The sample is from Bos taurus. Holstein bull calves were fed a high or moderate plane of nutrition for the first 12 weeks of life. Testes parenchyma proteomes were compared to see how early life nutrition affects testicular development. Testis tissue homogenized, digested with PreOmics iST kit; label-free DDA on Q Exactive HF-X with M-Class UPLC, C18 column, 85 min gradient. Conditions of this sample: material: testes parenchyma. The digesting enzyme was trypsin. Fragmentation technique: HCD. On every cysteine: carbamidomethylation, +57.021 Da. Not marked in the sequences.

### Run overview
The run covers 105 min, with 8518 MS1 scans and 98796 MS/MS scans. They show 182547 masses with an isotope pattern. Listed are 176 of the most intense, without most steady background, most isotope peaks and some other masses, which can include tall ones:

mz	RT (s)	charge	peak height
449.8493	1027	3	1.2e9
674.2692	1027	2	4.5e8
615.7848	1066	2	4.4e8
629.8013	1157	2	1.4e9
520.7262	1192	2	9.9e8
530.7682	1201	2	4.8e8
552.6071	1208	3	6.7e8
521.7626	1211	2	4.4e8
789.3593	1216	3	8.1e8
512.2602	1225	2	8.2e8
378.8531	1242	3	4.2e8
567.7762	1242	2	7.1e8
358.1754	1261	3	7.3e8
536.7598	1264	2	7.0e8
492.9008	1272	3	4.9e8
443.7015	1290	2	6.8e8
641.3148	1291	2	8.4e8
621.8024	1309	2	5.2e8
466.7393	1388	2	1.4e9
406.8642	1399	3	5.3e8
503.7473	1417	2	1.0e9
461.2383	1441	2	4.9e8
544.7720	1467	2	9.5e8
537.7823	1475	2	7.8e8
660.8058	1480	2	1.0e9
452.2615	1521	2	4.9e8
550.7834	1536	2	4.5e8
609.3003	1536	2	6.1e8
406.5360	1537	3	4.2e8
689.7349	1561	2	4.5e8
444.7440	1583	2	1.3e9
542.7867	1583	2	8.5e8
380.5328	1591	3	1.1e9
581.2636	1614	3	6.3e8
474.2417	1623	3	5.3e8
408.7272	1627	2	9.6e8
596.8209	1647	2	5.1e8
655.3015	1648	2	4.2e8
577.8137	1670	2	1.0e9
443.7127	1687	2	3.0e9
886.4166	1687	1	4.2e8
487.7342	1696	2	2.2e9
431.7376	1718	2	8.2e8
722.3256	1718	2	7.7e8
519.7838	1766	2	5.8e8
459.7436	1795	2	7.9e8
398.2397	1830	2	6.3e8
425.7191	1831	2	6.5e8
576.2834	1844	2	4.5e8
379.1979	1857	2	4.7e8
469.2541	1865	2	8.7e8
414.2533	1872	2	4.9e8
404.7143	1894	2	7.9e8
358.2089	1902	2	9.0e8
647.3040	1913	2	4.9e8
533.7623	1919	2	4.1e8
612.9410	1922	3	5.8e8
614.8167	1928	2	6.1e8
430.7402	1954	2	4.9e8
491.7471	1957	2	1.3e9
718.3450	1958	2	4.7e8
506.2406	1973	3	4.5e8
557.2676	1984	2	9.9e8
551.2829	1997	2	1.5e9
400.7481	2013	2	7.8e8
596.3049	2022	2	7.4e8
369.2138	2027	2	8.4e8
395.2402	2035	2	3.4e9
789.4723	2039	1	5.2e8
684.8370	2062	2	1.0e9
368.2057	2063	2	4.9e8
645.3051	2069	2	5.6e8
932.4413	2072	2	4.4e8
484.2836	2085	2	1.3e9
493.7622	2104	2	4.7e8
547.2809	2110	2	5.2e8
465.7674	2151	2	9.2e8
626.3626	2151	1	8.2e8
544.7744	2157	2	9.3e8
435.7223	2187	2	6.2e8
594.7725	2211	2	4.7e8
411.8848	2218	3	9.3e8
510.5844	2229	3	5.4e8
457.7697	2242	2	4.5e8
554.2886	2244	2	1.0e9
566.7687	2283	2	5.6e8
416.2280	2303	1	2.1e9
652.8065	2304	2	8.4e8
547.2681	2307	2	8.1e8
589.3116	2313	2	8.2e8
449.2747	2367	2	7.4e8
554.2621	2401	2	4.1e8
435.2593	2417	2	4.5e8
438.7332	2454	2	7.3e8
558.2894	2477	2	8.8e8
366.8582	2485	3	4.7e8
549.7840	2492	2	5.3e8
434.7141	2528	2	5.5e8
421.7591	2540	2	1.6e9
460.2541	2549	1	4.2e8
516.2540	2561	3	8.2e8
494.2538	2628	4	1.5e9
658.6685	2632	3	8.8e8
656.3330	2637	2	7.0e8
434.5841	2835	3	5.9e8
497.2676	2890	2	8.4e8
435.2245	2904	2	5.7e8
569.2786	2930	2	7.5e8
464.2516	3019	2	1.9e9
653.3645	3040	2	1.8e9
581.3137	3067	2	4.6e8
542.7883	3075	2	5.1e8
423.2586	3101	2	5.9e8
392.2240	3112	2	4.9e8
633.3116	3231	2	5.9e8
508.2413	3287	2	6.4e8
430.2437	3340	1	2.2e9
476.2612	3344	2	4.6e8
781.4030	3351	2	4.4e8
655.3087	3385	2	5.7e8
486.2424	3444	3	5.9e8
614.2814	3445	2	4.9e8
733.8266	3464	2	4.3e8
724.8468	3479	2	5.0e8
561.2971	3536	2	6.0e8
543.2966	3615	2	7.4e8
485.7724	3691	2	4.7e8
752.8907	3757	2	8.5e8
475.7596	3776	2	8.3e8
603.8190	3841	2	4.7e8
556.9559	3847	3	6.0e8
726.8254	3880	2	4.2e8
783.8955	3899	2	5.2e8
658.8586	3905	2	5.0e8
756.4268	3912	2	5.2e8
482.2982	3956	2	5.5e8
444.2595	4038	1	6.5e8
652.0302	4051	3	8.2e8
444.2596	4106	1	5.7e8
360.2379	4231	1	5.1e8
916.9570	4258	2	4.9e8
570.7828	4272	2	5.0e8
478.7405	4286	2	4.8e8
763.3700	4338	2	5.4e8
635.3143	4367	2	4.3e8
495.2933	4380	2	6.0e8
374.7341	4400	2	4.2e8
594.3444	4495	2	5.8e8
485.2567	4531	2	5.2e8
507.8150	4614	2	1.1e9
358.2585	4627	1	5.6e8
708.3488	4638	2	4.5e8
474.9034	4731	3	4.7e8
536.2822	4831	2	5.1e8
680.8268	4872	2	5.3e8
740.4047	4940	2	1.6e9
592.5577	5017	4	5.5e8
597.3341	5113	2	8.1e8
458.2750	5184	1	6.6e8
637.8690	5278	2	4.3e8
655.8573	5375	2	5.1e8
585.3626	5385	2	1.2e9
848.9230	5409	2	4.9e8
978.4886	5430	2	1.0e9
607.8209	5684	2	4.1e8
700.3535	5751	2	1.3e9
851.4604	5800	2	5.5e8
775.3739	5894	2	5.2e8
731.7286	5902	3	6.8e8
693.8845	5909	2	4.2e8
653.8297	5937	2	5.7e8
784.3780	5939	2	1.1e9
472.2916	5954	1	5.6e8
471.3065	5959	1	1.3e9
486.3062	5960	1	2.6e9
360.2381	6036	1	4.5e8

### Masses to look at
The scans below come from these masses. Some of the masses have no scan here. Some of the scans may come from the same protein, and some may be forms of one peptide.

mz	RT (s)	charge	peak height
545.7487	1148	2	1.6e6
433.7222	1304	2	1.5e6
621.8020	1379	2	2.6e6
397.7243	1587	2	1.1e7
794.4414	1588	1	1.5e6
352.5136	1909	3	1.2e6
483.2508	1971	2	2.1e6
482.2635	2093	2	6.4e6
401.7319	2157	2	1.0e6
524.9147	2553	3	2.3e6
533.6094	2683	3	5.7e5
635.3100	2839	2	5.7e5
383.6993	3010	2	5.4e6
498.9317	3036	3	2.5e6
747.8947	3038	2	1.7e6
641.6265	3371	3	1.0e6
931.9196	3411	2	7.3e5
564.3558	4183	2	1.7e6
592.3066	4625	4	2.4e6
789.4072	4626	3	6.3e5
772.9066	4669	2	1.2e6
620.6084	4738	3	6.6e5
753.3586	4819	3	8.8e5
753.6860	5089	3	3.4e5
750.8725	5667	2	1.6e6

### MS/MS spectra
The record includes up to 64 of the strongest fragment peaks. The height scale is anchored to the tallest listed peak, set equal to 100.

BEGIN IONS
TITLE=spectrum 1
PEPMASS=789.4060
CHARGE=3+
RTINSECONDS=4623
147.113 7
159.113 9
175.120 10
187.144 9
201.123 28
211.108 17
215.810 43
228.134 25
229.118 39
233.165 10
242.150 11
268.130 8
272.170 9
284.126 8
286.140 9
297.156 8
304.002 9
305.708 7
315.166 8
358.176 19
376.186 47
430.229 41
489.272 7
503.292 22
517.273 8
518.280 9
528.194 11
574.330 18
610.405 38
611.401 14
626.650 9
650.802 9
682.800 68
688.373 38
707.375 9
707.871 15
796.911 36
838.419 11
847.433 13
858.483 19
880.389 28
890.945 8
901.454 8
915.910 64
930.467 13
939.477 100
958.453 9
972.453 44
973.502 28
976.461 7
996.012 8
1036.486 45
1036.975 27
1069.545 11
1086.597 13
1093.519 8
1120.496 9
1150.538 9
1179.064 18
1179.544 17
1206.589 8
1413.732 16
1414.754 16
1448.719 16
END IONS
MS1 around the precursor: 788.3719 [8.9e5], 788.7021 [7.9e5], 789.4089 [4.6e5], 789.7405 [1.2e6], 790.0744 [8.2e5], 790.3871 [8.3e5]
First choice: EVFLPSTPGLGMHVEVKDPEGK
ID confidence: very likely, 90%
Next best: none
From: TMED4 protein (TMED4, A4FV10)
Ions assigned: y1 (147.113), a2 (201.123), b2-H2O (211.108), int. GLG (228.134), b2 (229.118), int. PST-H2O (268.130), int. PEG (284.126), int. PST (286.140), y3-H2O (315.166), b3-H2O (358.176), b3 (376.186), y4 (430.229), b4 (489.272), y15^2 (796.911), b16-H2O^2 (838.419), b16^2 (847.433), y17^2 (890.945), y8 (901.454), y18-H2O^2 (930.467), y18^2 (939.477), y19^2 (996.012), y20^2 (1069.545)

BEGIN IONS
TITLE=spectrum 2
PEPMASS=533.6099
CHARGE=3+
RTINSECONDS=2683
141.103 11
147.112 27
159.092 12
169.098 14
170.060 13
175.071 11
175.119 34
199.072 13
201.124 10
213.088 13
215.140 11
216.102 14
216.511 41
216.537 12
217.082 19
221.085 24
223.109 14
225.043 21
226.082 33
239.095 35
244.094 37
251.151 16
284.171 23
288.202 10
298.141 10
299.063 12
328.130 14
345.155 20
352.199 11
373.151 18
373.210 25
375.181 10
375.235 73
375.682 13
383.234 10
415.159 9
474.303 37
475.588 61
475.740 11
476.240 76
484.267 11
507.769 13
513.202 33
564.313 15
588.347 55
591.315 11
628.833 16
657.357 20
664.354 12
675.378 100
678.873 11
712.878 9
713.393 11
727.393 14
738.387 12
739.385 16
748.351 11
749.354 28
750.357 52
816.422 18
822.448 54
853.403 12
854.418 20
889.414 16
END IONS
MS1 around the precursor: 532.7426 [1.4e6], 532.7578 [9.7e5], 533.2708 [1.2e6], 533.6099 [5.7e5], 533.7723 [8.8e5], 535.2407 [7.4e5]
First choice: SSPAELSSSSQHLLR
ID confidence: very likely, 90%
Next best: none
From: GRB2 associated binding protein 2 (GAB2, A0A3Q1M864)
Ions assigned: b2 (175.071), y1 (175.119), y2 (288.202), y13^3 (475.588), y9^2 (507.769), y10^2 (564.313), y11^2 (628.833), y12^2 (664.354), y13^2 (712.878)

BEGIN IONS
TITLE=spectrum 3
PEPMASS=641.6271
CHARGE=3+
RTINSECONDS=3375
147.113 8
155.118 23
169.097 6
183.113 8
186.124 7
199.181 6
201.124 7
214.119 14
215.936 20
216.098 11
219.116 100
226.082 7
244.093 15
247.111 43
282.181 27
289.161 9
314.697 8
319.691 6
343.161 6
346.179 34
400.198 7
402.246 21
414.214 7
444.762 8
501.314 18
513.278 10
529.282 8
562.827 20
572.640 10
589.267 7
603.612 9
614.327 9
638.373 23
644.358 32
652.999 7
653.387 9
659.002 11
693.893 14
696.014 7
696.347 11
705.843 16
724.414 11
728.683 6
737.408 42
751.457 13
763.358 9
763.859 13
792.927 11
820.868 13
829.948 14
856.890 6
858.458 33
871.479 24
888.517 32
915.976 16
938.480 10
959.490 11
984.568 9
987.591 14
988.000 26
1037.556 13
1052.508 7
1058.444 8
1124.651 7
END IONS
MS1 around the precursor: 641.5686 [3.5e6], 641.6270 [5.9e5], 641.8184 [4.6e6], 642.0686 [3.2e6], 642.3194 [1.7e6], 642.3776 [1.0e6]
First choice: GGPADDGGYAGDFDLRPSR
ID confidence: toss-up, 60%
Next best: none
From: RNA-binding motif protein, X chromosome (RBMX, Q29RT0), if the peptide is right
Ions assigned: y5^2 (314.697), y17^3 (603.612), y13^2 (705.843), y14^2 (763.358), y14^2 M+1 (763.859), y15^2 (820.868)

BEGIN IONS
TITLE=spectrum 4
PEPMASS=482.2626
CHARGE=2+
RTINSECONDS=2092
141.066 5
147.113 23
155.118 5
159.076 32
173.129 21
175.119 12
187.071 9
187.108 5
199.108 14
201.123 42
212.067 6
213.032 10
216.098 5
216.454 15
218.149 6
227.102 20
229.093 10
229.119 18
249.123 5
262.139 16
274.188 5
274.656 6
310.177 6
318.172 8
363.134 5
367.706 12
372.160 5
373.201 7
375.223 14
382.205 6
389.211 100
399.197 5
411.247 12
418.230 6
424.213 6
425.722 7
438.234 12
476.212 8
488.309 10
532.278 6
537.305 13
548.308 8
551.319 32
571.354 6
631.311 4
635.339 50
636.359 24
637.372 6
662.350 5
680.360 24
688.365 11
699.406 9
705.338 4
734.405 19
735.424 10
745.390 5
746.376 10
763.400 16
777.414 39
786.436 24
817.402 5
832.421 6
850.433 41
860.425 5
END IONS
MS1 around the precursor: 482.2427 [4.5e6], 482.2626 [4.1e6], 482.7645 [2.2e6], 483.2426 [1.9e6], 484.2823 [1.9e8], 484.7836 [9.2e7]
First choice: LSQM[Oxidation]ILDK
ID confidence: near certain, 99%
Next best: none
From: 26S proteasome non-ATPase regulatory subunit 11 (PSMD11, Q2KI42)
Ions assigned: y1 (147.113), a2 (173.129), b2 (201.123), y2 (262.139), y5^2 (318.172), int. SQM[Oxidation] (363.134), y6-H2O^2 (373.201), y3 (375.223), y6^2 (382.205), y7^2 (425.722), b4 (476.212), y4 (488.309), y5 (635.339), y6-CH4SO (699.406), y6-H2O (745.390), y6-NH3 (746.376), y6 (763.400), y7-CH4SO (786.436), b7 (817.402), y7-H2O (832.421), y7 (850.433)
Likely co-fragmented peptide: DAPELGYAK (2+, m/z 482.24): b2 (187.071), y2 (218.149), y4 (438.234), y5 (551.319), y6 (680.360), y7 (777.414)

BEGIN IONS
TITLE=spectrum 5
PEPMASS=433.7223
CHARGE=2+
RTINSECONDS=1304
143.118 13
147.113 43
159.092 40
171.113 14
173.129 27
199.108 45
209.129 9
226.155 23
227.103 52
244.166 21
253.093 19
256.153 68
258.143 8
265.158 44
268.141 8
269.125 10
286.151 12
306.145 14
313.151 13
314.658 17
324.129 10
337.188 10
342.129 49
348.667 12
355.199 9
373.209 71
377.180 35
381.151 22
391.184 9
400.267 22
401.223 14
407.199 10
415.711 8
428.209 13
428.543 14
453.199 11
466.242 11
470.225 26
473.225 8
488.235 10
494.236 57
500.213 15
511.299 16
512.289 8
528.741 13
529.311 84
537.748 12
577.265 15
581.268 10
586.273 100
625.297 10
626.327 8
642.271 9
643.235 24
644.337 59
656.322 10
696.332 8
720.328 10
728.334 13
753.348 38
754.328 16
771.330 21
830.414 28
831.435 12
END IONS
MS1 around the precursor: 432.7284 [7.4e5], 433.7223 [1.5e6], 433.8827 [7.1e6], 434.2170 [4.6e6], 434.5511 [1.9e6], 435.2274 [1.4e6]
First choice: LGAHDPEK
ID confidence: near certain, 99%
Next best: none
From: Sterol-4-alpha-carboxylate 3-dehydrogenase, decarboxylating (NSDHL, Q3ZBE9)
Ions assigned: a2 (143.118), y1 (147.113), b2 (171.113), y2-H2O (258.143), y5^2 (313.151), int. AHD (324.129), int. DPE (342.129), y6^2 (348.667), y3-H2O (355.199), y3 (373.209), y7^2 (377.180), int. GAHD (381.151), a5 (466.242), y4-H2O (470.225), y4 (488.235), b5 (494.236), y5 (625.297), y6 (696.332), b7 (720.328), y7 (753.348)

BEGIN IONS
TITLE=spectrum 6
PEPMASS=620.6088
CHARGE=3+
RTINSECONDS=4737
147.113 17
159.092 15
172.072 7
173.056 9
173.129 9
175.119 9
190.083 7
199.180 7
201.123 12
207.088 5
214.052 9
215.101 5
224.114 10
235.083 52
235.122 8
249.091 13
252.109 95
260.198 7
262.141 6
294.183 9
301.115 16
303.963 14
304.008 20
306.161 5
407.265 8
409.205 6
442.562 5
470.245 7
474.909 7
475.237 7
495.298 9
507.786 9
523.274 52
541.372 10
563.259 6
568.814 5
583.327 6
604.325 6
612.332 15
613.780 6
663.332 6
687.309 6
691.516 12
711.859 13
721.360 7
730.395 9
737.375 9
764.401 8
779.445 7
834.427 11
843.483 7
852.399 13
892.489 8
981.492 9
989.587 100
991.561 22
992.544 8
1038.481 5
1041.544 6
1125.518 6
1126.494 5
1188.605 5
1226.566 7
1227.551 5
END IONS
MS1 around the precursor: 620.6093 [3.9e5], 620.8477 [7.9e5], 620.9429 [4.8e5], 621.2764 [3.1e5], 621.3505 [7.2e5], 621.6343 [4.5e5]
First choice: DGQWFTSWDDVPHNR
ID confidence: near certain, 99%
Next best: none
From: tRNA (cytosine(34)-C(5))-methyltransferase (NSUN2, A0AAA9SZ98)
Ions assigned: imm. W (159.092), b2 (173.056), y1 (175.119), y4^2 (262.141), b3 (301.115), y4 (523.274), y9^2 (563.259), y10^2 (613.780), y11^2 (687.309), y6 (737.375), y7 (852.399), y8 (1038.481), y9 (1125.518), y10 (1226.566)

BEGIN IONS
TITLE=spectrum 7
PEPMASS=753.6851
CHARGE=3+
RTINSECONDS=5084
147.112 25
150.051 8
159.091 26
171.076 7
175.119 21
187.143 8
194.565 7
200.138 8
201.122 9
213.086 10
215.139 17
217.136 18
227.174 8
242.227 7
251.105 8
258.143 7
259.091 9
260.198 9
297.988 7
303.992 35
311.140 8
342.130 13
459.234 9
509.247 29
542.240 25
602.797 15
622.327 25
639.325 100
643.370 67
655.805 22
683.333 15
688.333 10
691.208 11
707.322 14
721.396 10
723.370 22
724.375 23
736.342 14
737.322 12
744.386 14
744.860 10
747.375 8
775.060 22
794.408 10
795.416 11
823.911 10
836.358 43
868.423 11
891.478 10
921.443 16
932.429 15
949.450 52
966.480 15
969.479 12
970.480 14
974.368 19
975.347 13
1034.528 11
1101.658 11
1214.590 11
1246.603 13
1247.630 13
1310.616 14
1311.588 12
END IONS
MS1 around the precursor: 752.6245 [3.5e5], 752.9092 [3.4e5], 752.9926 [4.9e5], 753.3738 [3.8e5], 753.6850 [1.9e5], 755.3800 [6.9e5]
First choice: no confident match

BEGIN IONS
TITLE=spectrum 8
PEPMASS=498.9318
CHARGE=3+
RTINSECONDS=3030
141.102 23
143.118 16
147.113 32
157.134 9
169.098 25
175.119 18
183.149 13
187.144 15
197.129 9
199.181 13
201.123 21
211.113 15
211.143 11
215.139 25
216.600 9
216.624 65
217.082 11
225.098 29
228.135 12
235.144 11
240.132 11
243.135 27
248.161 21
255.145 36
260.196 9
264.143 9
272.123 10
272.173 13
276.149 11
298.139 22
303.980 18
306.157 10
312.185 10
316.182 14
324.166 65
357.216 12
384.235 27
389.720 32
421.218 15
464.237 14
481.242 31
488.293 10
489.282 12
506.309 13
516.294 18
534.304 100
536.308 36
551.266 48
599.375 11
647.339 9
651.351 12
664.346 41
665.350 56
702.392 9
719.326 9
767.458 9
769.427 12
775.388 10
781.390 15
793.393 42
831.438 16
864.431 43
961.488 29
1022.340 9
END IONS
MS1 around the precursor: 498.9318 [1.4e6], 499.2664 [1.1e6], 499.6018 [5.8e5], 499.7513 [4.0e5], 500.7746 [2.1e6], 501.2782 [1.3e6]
First choice: HSVPLPAELSSETK
ID confidence: near certain, 99%
Next best: none
From: MICOS complex subunit MIC27 (APOL, Q3SZ27)
Ions assigned: int. PA-CO (141.102), y1 (147.113), int. PA (169.098), int. PL-CO (183.149), int. VP (197.129), int. LS (201.123), b4^2 (211.113), int. PL (211.143), int. EL-CO (215.139), int. SE (217.082), b2 (225.098), int. EL (243.135), y2 (248.161), int. PAE (298.139), b3-H2O (306.157), b6^2 (316.182), b3 (324.166), b4 (421.218), y4 (464.237), y9^2 (481.242), a5 (506.309), b5-H2O (516.294), b5 (534.304), y5 (551.266), y6 (664.346), b7 (702.392), y7-H2O (775.388), y7 (793.393), b8 (831.438), y8 (864.431), y9 (961.488)

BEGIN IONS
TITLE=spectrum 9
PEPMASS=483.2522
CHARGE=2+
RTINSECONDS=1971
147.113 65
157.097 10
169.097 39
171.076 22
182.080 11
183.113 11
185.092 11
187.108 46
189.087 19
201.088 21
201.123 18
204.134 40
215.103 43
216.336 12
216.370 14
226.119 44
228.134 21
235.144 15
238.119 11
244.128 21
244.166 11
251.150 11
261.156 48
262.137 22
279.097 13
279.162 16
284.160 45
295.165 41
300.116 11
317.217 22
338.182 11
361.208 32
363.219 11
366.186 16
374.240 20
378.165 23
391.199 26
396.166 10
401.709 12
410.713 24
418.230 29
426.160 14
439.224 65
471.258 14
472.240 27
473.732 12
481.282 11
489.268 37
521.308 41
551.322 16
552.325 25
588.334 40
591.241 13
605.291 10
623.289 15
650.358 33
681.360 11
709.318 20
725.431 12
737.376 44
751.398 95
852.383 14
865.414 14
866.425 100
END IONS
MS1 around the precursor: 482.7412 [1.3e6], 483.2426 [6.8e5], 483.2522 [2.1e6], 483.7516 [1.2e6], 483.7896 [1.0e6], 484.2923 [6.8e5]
First choice: VDYVQVDK
ID confidence: near certain, 99%
Next best: none
From: GRB2 associated binding protein 2 (GAB2, A0A3Q1M864)
Ions assigned: y1 (147.113), a2 (187.108), b2 (215.103), y2-H2O (244.128), y2 (262.137), y3 (361.208), b3 (378.165), int. YVQ (391.199), y4-H2O (471.258), y4-NH3 (472.240), y4 (489.268), y5 (588.334), b5 (605.291), y6 (751.398), y7 (866.425)

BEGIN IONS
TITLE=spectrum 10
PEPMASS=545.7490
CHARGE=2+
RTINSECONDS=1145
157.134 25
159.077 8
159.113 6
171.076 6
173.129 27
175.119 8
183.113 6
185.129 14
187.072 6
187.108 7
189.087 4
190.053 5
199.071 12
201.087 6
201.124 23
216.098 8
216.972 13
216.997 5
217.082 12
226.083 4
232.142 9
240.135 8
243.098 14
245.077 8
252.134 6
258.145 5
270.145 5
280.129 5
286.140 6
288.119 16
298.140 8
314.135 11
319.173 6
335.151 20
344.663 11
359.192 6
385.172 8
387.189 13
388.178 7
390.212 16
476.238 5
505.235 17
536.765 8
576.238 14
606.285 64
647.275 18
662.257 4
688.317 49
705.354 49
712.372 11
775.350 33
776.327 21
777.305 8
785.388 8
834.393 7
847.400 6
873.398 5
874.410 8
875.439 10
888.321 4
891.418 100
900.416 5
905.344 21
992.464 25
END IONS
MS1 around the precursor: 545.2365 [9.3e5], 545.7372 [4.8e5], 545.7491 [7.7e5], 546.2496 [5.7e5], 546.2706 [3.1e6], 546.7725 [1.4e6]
First choice: ESVSPDEAEK
ID confidence: very likely, 90%
Next best: none
From: Replication factor C subunit 1 (RFC1, A0A3Q1N5S1)
Ions assigned: a2 (189.087), b2-H2O (199.071), b2 (217.082), y2-H2O (258.145), b3-H2O (298.140), y6^2 (344.663), b4-H2O (385.172), y7^2 (388.178), y4 (476.238), y6 (688.317), y7 (775.350), y8 (874.410)

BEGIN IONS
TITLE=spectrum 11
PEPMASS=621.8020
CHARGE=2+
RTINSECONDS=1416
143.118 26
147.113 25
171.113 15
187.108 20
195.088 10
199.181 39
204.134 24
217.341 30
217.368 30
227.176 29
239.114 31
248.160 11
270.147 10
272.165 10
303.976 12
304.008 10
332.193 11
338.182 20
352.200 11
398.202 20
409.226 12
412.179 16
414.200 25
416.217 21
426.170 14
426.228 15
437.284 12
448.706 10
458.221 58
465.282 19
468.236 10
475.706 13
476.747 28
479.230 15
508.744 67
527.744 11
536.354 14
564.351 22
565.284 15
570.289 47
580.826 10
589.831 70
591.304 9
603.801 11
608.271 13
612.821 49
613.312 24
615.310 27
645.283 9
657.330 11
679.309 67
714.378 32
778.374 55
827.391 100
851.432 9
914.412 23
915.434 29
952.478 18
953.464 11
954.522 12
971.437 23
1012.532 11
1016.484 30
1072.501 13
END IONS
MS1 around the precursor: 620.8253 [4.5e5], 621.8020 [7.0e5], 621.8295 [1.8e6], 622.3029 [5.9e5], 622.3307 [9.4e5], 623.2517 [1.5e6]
First choice: no peptide assigned

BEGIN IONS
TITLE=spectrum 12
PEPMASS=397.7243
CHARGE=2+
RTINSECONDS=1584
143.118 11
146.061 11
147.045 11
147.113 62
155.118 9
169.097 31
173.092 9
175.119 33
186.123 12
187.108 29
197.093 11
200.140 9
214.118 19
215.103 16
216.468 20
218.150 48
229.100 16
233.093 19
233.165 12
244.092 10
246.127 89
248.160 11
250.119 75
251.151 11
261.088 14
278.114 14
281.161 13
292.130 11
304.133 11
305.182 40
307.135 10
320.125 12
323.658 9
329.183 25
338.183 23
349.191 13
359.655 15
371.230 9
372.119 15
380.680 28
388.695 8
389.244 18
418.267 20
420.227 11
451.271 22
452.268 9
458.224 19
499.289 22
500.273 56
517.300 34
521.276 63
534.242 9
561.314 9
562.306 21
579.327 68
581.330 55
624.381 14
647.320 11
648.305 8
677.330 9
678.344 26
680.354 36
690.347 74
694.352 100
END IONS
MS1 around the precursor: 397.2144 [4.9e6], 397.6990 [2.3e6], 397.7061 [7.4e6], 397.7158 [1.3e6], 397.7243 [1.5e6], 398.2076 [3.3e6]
First choice: VNYIGTK
ID confidence: near certain, 99%
Next best: none
From: Sterol-4-alpha-carboxylate 3-dehydrogenase, decarboxylating (NSDHL, Q3ZBE9)
Ions assigned: y1 (147.113), a2 (186.123), b2-NH3 (197.093), b2 (214.118), y2 (248.160), y3 (305.182), a3 (349.191), y4 (418.267), y5 (581.330), y6-NH3 (678.344)

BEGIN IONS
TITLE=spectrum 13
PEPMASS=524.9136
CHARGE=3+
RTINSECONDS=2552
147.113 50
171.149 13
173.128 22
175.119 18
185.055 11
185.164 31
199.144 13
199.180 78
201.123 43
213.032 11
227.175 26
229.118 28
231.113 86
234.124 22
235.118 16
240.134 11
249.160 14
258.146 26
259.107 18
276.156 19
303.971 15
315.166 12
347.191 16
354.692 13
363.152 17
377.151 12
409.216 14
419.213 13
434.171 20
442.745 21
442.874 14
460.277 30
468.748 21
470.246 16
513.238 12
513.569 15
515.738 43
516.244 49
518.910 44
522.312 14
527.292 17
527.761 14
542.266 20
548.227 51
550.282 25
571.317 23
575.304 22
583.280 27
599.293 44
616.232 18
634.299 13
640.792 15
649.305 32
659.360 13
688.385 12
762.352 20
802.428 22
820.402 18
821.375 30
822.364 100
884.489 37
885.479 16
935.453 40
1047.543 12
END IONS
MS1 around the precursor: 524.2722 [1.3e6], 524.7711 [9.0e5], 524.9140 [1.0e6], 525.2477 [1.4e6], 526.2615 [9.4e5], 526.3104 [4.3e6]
First choice: QFDQDHNLDLAEK
ID confidence: near certain, 99%
Next best: none
From: Rho GTPase-activating protein 35 (ARHGAP35, E1B801)
Ions assigned: y1 (147.113), y2-H2O (258.146), b2-NH3 (259.107), y2 (276.156), y3 (347.191), b6-H2O^2 (377.151), b7-H2O^2 (434.171), y4 (460.277), y8^2 (470.246), precursor-H2O^3 (518.910), y9^2 (527.761), b9-H2O^2 (548.227), y5 (575.304), y10-NH3^2 (583.280), b5-H2O (616.232), y6 (688.385), y7 (802.428)

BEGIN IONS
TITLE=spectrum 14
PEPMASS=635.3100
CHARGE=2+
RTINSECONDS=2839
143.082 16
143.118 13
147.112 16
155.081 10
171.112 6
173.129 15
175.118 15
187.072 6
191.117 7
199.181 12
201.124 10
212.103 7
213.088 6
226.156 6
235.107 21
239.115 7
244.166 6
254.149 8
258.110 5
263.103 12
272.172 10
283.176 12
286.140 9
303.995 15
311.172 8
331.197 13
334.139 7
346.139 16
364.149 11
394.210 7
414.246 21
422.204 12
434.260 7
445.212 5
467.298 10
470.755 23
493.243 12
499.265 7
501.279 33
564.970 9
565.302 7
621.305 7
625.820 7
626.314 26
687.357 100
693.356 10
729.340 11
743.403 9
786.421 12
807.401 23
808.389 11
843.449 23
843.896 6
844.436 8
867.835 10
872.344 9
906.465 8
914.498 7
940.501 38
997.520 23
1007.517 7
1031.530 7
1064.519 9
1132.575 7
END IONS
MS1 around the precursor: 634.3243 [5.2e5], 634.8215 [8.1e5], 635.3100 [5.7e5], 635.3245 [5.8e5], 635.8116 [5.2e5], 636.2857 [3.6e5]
First choice: DFTVNTVAGAM[Oxidation]K
ID confidence: near certain, 99%
Next best: none
From: Rho GTPase-activating protein 35 (ARHGAP35, E1B801)
Ions assigned: y1 (147.112), a2 (235.107), b2 (263.103), b3-H2O (346.139), b3 (364.149), y4 (422.204), b4-H2O (445.212), y5 (493.243), y7 (693.356), y8-CH4SO (743.403), y8 (807.401), y9 (906.465), y10 (1007.517)
Likely co-fragmented peptide: AAEGPGVWSPAAR (2+, m/z 634.82): b2 (143.082), y1 (175.118), y4 (414.246), y5 (501.279), y6 (687.357), y7 (786.421), y8 (843.449), y9 (940.501), y10 (997.520)

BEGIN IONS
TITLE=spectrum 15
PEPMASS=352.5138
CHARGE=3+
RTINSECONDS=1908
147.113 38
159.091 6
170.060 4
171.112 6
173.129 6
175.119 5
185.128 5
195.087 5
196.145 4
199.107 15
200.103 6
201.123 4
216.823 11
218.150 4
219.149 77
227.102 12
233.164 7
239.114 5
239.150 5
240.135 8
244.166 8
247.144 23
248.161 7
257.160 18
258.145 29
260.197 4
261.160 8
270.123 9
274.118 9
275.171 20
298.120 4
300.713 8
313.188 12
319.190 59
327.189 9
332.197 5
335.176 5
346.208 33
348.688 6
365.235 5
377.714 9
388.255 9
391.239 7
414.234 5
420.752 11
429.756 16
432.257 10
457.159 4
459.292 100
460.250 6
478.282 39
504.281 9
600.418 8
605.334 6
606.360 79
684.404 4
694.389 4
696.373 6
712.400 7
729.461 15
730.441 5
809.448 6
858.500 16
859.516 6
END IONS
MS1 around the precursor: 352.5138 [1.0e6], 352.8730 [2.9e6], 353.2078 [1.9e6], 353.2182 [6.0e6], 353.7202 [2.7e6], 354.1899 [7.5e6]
First choice: DWTHQGIAK
ID confidence: toss-up, 55%
Next best: DWTHQIGAK (long shot, 35%)
Two adjacent residues could be the other way round.
From: phosphatidate phosphatase (LPIN2, A0A3Q1LV95), if the peptide is right
Ions assigned under the best match: y1 (147.113), imm. W (159.091), y2-NH3 (201.123), y2 (218.150), a2 (274.118), y6^2 (327.189), y7^2 (377.714), y4 (388.255)

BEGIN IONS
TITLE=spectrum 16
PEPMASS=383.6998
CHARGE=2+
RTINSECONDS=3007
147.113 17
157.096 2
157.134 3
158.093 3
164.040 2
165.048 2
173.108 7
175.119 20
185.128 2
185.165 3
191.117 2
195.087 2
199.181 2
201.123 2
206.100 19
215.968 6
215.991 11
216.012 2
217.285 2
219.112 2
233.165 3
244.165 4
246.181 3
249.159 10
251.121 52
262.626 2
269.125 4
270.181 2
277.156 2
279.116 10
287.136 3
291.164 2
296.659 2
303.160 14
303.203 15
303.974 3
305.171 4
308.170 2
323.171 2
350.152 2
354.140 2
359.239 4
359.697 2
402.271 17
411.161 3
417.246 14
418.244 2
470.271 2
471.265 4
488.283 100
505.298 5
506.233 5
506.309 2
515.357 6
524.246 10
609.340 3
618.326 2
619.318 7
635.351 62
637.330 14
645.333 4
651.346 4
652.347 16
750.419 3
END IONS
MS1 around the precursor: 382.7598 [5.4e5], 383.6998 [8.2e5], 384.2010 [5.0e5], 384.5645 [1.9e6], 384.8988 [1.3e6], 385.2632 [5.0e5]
First choice: FMIGNGK
ID confidence: toss-up, 50%
Next best: none
From: Sterol-4-alpha-carboxylate 3-dehydrogenase, decarboxylating (NSDHL, Q3ZBE9), if the peptide is right
Ions assigned: y1 (147.113), a2 (251.121), b2 (279.116), y5-NH3 (471.265), y5 (488.283), y6 (619.318)
Likely co-fragmented peptide: LGHTDILVGVK (3+, m/z 384.56): y2 (246.181), y3 (303.203), b3 (308.170), y4 (402.271), y5 (515.357), b5 (524.246), b6 (637.330), b7 (750.419)

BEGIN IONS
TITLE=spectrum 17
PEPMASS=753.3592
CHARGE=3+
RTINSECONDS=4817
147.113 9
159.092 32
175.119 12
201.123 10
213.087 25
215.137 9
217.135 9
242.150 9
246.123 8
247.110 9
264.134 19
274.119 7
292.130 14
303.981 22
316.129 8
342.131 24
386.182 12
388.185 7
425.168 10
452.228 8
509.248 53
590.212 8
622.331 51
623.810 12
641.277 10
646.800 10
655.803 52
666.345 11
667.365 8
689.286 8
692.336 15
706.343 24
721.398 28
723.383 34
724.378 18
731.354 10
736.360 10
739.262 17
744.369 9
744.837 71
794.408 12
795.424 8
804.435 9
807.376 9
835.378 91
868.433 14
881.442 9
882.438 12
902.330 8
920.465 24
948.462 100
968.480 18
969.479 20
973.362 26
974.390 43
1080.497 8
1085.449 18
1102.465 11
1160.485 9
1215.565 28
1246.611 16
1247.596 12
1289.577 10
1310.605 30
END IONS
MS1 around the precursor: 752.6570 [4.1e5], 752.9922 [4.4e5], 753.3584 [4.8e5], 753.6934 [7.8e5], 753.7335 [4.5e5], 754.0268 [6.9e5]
First choice: RCFIEEIPDETM[Oxidation]VIGNYR
ID confidence: near certain, 99%
Next best: none
From: TMED4 protein (TMED4, A4FV10)
Ions assigned: y1 (175.119), int. PD (213.087), int. M[Oxidation]V (247.110), int. PDE (342.131), y3 (452.228), y4 (509.248), int. PDETM[Oxidation] (590.212), y5 (622.331), y11-CH4SO^2 (623.810), y11-H2O^2 (646.800), y11^2 (655.803), int. PDETM[Oxidation]V (689.286), b5 (706.343), y6 (721.398), y7-CH4SO (804.435), b6 (835.378), y7 (868.433), a7 (920.465), b7 (948.462), y8 (969.479), y11-CH4SO (1246.611), b10 (1289.577), y11 (1310.605)

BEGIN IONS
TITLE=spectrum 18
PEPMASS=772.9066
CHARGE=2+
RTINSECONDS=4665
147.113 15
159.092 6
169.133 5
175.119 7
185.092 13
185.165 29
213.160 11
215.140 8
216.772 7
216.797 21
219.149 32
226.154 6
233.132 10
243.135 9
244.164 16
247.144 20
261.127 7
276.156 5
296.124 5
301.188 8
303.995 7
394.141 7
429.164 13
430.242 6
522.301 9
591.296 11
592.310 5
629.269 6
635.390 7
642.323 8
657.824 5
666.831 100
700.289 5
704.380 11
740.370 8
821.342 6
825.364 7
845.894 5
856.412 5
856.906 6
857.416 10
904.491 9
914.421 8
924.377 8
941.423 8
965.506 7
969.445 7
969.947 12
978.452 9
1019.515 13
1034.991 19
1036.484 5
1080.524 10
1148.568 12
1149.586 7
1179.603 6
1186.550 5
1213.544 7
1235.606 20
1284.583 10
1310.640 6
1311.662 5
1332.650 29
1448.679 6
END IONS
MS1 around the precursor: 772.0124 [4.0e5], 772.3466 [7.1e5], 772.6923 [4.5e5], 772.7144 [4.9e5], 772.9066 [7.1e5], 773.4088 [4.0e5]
First choice: VIPSEDSLLSEVEK
ID confidence: near certain, 99%
Next best: none
From: phosphatidate phosphatase (LPIN2, A0A3Q1LV95)
Ions assigned: y1 (147.113), a2 (185.165), b2 (213.160), y2 (276.156), int. PSED (429.164), y5 (591.296), y12-H2O^2 (657.824), y12^2 (666.831), y6 (704.380), y8 (904.491), y9 (1019.515), y10 (1148.568), y11 (1235.606), y12 (1332.650)

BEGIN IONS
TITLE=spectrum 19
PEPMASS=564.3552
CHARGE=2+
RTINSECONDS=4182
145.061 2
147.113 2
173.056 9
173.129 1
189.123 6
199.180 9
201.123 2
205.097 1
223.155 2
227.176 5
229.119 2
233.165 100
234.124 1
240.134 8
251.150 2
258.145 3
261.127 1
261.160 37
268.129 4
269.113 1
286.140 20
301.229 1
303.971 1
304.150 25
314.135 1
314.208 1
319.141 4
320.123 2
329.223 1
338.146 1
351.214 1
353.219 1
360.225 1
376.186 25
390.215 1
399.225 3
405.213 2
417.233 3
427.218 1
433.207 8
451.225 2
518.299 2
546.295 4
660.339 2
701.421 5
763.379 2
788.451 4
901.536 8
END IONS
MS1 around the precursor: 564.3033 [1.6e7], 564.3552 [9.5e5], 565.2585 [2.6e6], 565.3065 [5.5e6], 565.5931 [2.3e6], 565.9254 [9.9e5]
First choice: IILSPLAATTK
ID confidence: very likely, 90%
Next best: none
From: SH3 domain-binding protein 4 (SH3BP4, E1BB46)
Ions assigned: y1 (147.113), a2 (199.180), b2 (227.176), y7^2 (351.214), y7 (701.421), y8 (788.451), y9 (901.536)

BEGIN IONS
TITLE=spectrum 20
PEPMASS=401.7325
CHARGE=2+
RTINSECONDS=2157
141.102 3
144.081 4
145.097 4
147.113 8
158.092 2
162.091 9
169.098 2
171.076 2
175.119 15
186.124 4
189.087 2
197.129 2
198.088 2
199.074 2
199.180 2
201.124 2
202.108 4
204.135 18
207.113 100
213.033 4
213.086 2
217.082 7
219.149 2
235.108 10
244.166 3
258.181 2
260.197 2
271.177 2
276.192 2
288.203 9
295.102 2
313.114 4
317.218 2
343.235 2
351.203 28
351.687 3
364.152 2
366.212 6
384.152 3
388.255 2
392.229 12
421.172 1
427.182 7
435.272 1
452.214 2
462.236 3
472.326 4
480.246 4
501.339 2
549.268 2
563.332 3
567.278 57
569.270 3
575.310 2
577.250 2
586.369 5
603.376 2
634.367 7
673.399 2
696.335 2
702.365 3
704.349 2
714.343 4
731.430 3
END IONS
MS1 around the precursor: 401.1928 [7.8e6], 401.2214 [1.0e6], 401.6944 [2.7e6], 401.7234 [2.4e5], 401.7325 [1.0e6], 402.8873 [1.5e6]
First choice: APAQFIR
ID confidence: very likely, 90%
Next best: none
From: RNA polymerase II-associated protein 3 (RPAP3, A0AAA9SL80)
Ions assigned: a2 (141.102), y1-NH3 (158.092), b2 (169.098), y1 (175.119), y2-NH3 (271.177), y2 (288.203), y6^2 (366.212), y3 (435.272), y4 (563.332), y5 (634.367), y6 (731.430)

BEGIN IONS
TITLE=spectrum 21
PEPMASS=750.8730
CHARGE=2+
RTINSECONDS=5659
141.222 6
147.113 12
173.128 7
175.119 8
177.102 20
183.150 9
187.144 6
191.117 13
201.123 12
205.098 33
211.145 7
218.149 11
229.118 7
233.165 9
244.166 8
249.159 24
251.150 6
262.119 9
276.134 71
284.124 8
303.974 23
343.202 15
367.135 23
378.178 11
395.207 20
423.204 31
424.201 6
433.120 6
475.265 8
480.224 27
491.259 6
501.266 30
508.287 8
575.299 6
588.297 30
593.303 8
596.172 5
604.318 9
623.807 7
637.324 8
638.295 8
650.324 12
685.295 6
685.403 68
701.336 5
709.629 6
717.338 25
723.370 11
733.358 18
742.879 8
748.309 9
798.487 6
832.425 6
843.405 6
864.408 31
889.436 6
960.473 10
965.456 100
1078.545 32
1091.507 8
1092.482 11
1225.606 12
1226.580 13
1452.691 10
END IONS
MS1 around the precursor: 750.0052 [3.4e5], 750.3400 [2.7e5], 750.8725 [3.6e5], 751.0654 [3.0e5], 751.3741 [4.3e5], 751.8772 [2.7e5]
First choice: GFAFITFESPADAK
ID confidence: near certain, 99%
Next best: none
From: RNA-binding motif protein, X chromosome (RBMX, Q29RT0)
Ions assigned: y1 (147.113), a2 (177.102), y2-NH3 (201.123), b2 (205.098), y2 (218.149), b3 (276.134), int. PAD (284.124), a4 (395.207), b4 (423.204), y5 (501.266), y6 (588.297), y7 (717.338), y8 (864.408), y9 (965.456), y10 (1078.545), y11 (1225.606)

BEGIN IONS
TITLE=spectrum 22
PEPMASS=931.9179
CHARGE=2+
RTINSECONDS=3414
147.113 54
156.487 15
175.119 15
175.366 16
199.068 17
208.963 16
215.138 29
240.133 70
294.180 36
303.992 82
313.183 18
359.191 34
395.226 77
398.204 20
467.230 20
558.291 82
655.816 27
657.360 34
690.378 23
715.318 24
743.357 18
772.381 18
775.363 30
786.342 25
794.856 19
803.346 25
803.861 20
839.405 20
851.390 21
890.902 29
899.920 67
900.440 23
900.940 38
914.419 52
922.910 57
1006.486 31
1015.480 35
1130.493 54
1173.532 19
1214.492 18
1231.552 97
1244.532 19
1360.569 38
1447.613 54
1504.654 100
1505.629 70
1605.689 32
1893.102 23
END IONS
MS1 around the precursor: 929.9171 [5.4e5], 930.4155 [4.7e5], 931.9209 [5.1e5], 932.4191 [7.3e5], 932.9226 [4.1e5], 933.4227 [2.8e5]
First choice: GSLTGSETDNEDVYTFK
ID confidence: near certain, 99%
Next best: none
From: GRB2 associated binding protein 2 (GAB2, A0A3Q1M864)
Ions assigned: y1 (147.113), int. LT (215.138), b3-H2O (240.133), y2 (294.180), b4 (359.191), y3 (395.226), b5-H2O (398.204), y4 (558.291), y5 (657.360), b8-H2O (715.318), y6 (772.381), y14^2 (803.346), y15-NH3^2 (851.390), precursor-H2O^2 (922.910), y8 (1015.480), y9 (1130.493), y10 (1231.552), y11 (1360.569), y12 (1447.613), y13 (1504.654), y14 (1605.689)

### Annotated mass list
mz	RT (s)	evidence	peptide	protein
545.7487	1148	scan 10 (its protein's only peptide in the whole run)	ESVSPDEAEK	RFC1 (rests on one peptide)
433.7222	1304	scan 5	LGAHDPEK	NSDHL
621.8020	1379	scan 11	no label	-
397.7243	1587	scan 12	VNYIGTK	NSDHL
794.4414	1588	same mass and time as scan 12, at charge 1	VNYIGTK	NSDHL
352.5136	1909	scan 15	DWTHQGIAK (uncertain)	LPIN2, if the peptide is right
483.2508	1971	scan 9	VDYVQVDK	GAB2
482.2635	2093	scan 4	LSQM[Oxidation]ILDK	PSMD11
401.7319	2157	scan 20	APAQFIR	RPAP3
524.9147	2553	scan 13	QFDQDHNLDLAEK	ARHGAP35
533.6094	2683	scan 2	SSPAELSSSSQHLLR	GAB2
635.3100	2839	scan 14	DFTVNTVAGAM[Oxidation]K	ARHGAP35
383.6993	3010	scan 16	FMIGNGK (uncertain)	NSDHL, if the peptide is right
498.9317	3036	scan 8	HSVPLPAELSSETK	APOL
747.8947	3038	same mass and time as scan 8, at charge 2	HSVPLPAELSSETK	APOL
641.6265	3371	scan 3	GGPADDGGYAGDFDLRPSR (uncertain)	RBMX, if the peptide is right
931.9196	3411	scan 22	GSLTGSETDNEDVYTFK	GAB2
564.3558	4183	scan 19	IILSPLAATTK	SH3BP4
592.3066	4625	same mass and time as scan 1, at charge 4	EVFLPSTPGLGMHVEVKDPEGK	TMED4
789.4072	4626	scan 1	EVFLPSTPGLGMHVEVKDPEGK	TMED4
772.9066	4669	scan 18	VIPSEDSLLSEVEK	LPIN2
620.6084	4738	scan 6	DGQWFTSWDDVPHNR	NSUN2
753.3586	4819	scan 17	RCFIEEIPDETM[Oxidation]VIGNYR	TMED4
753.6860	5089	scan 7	no label	-
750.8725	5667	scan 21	GFAFITFESPADAK	RBMX

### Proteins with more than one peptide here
- Scans 1 and 17: 2 peptides of TMED4 protein (TMED4, A4FV10). These scans cover residues 54-71 and 80-101 of its 241 residues.
- Scans 2, 9 and 22: 3 peptides of GRB2 associated binding protein 2 (GAB2, A0A3Q1M864). These scans cover residues 142-156, 282-298 and 645-652 of its 680 residues.
- Scans 5 and 12: 2 peptides of Sterol-4-alpha-carboxylate 3-dehydrogenase, decarboxylating (NSDHL, Q3ZBE9). These scans cover residues 103-109 and 167-174 of its 356 residues. Scan 16 may belong here too.
- Scans 13 and 14: 2 peptides of Rho GTPase-activating protein 35 (ARHGAP35, E1B801). These scans cover residues 1299-1323 of its 1500 residues.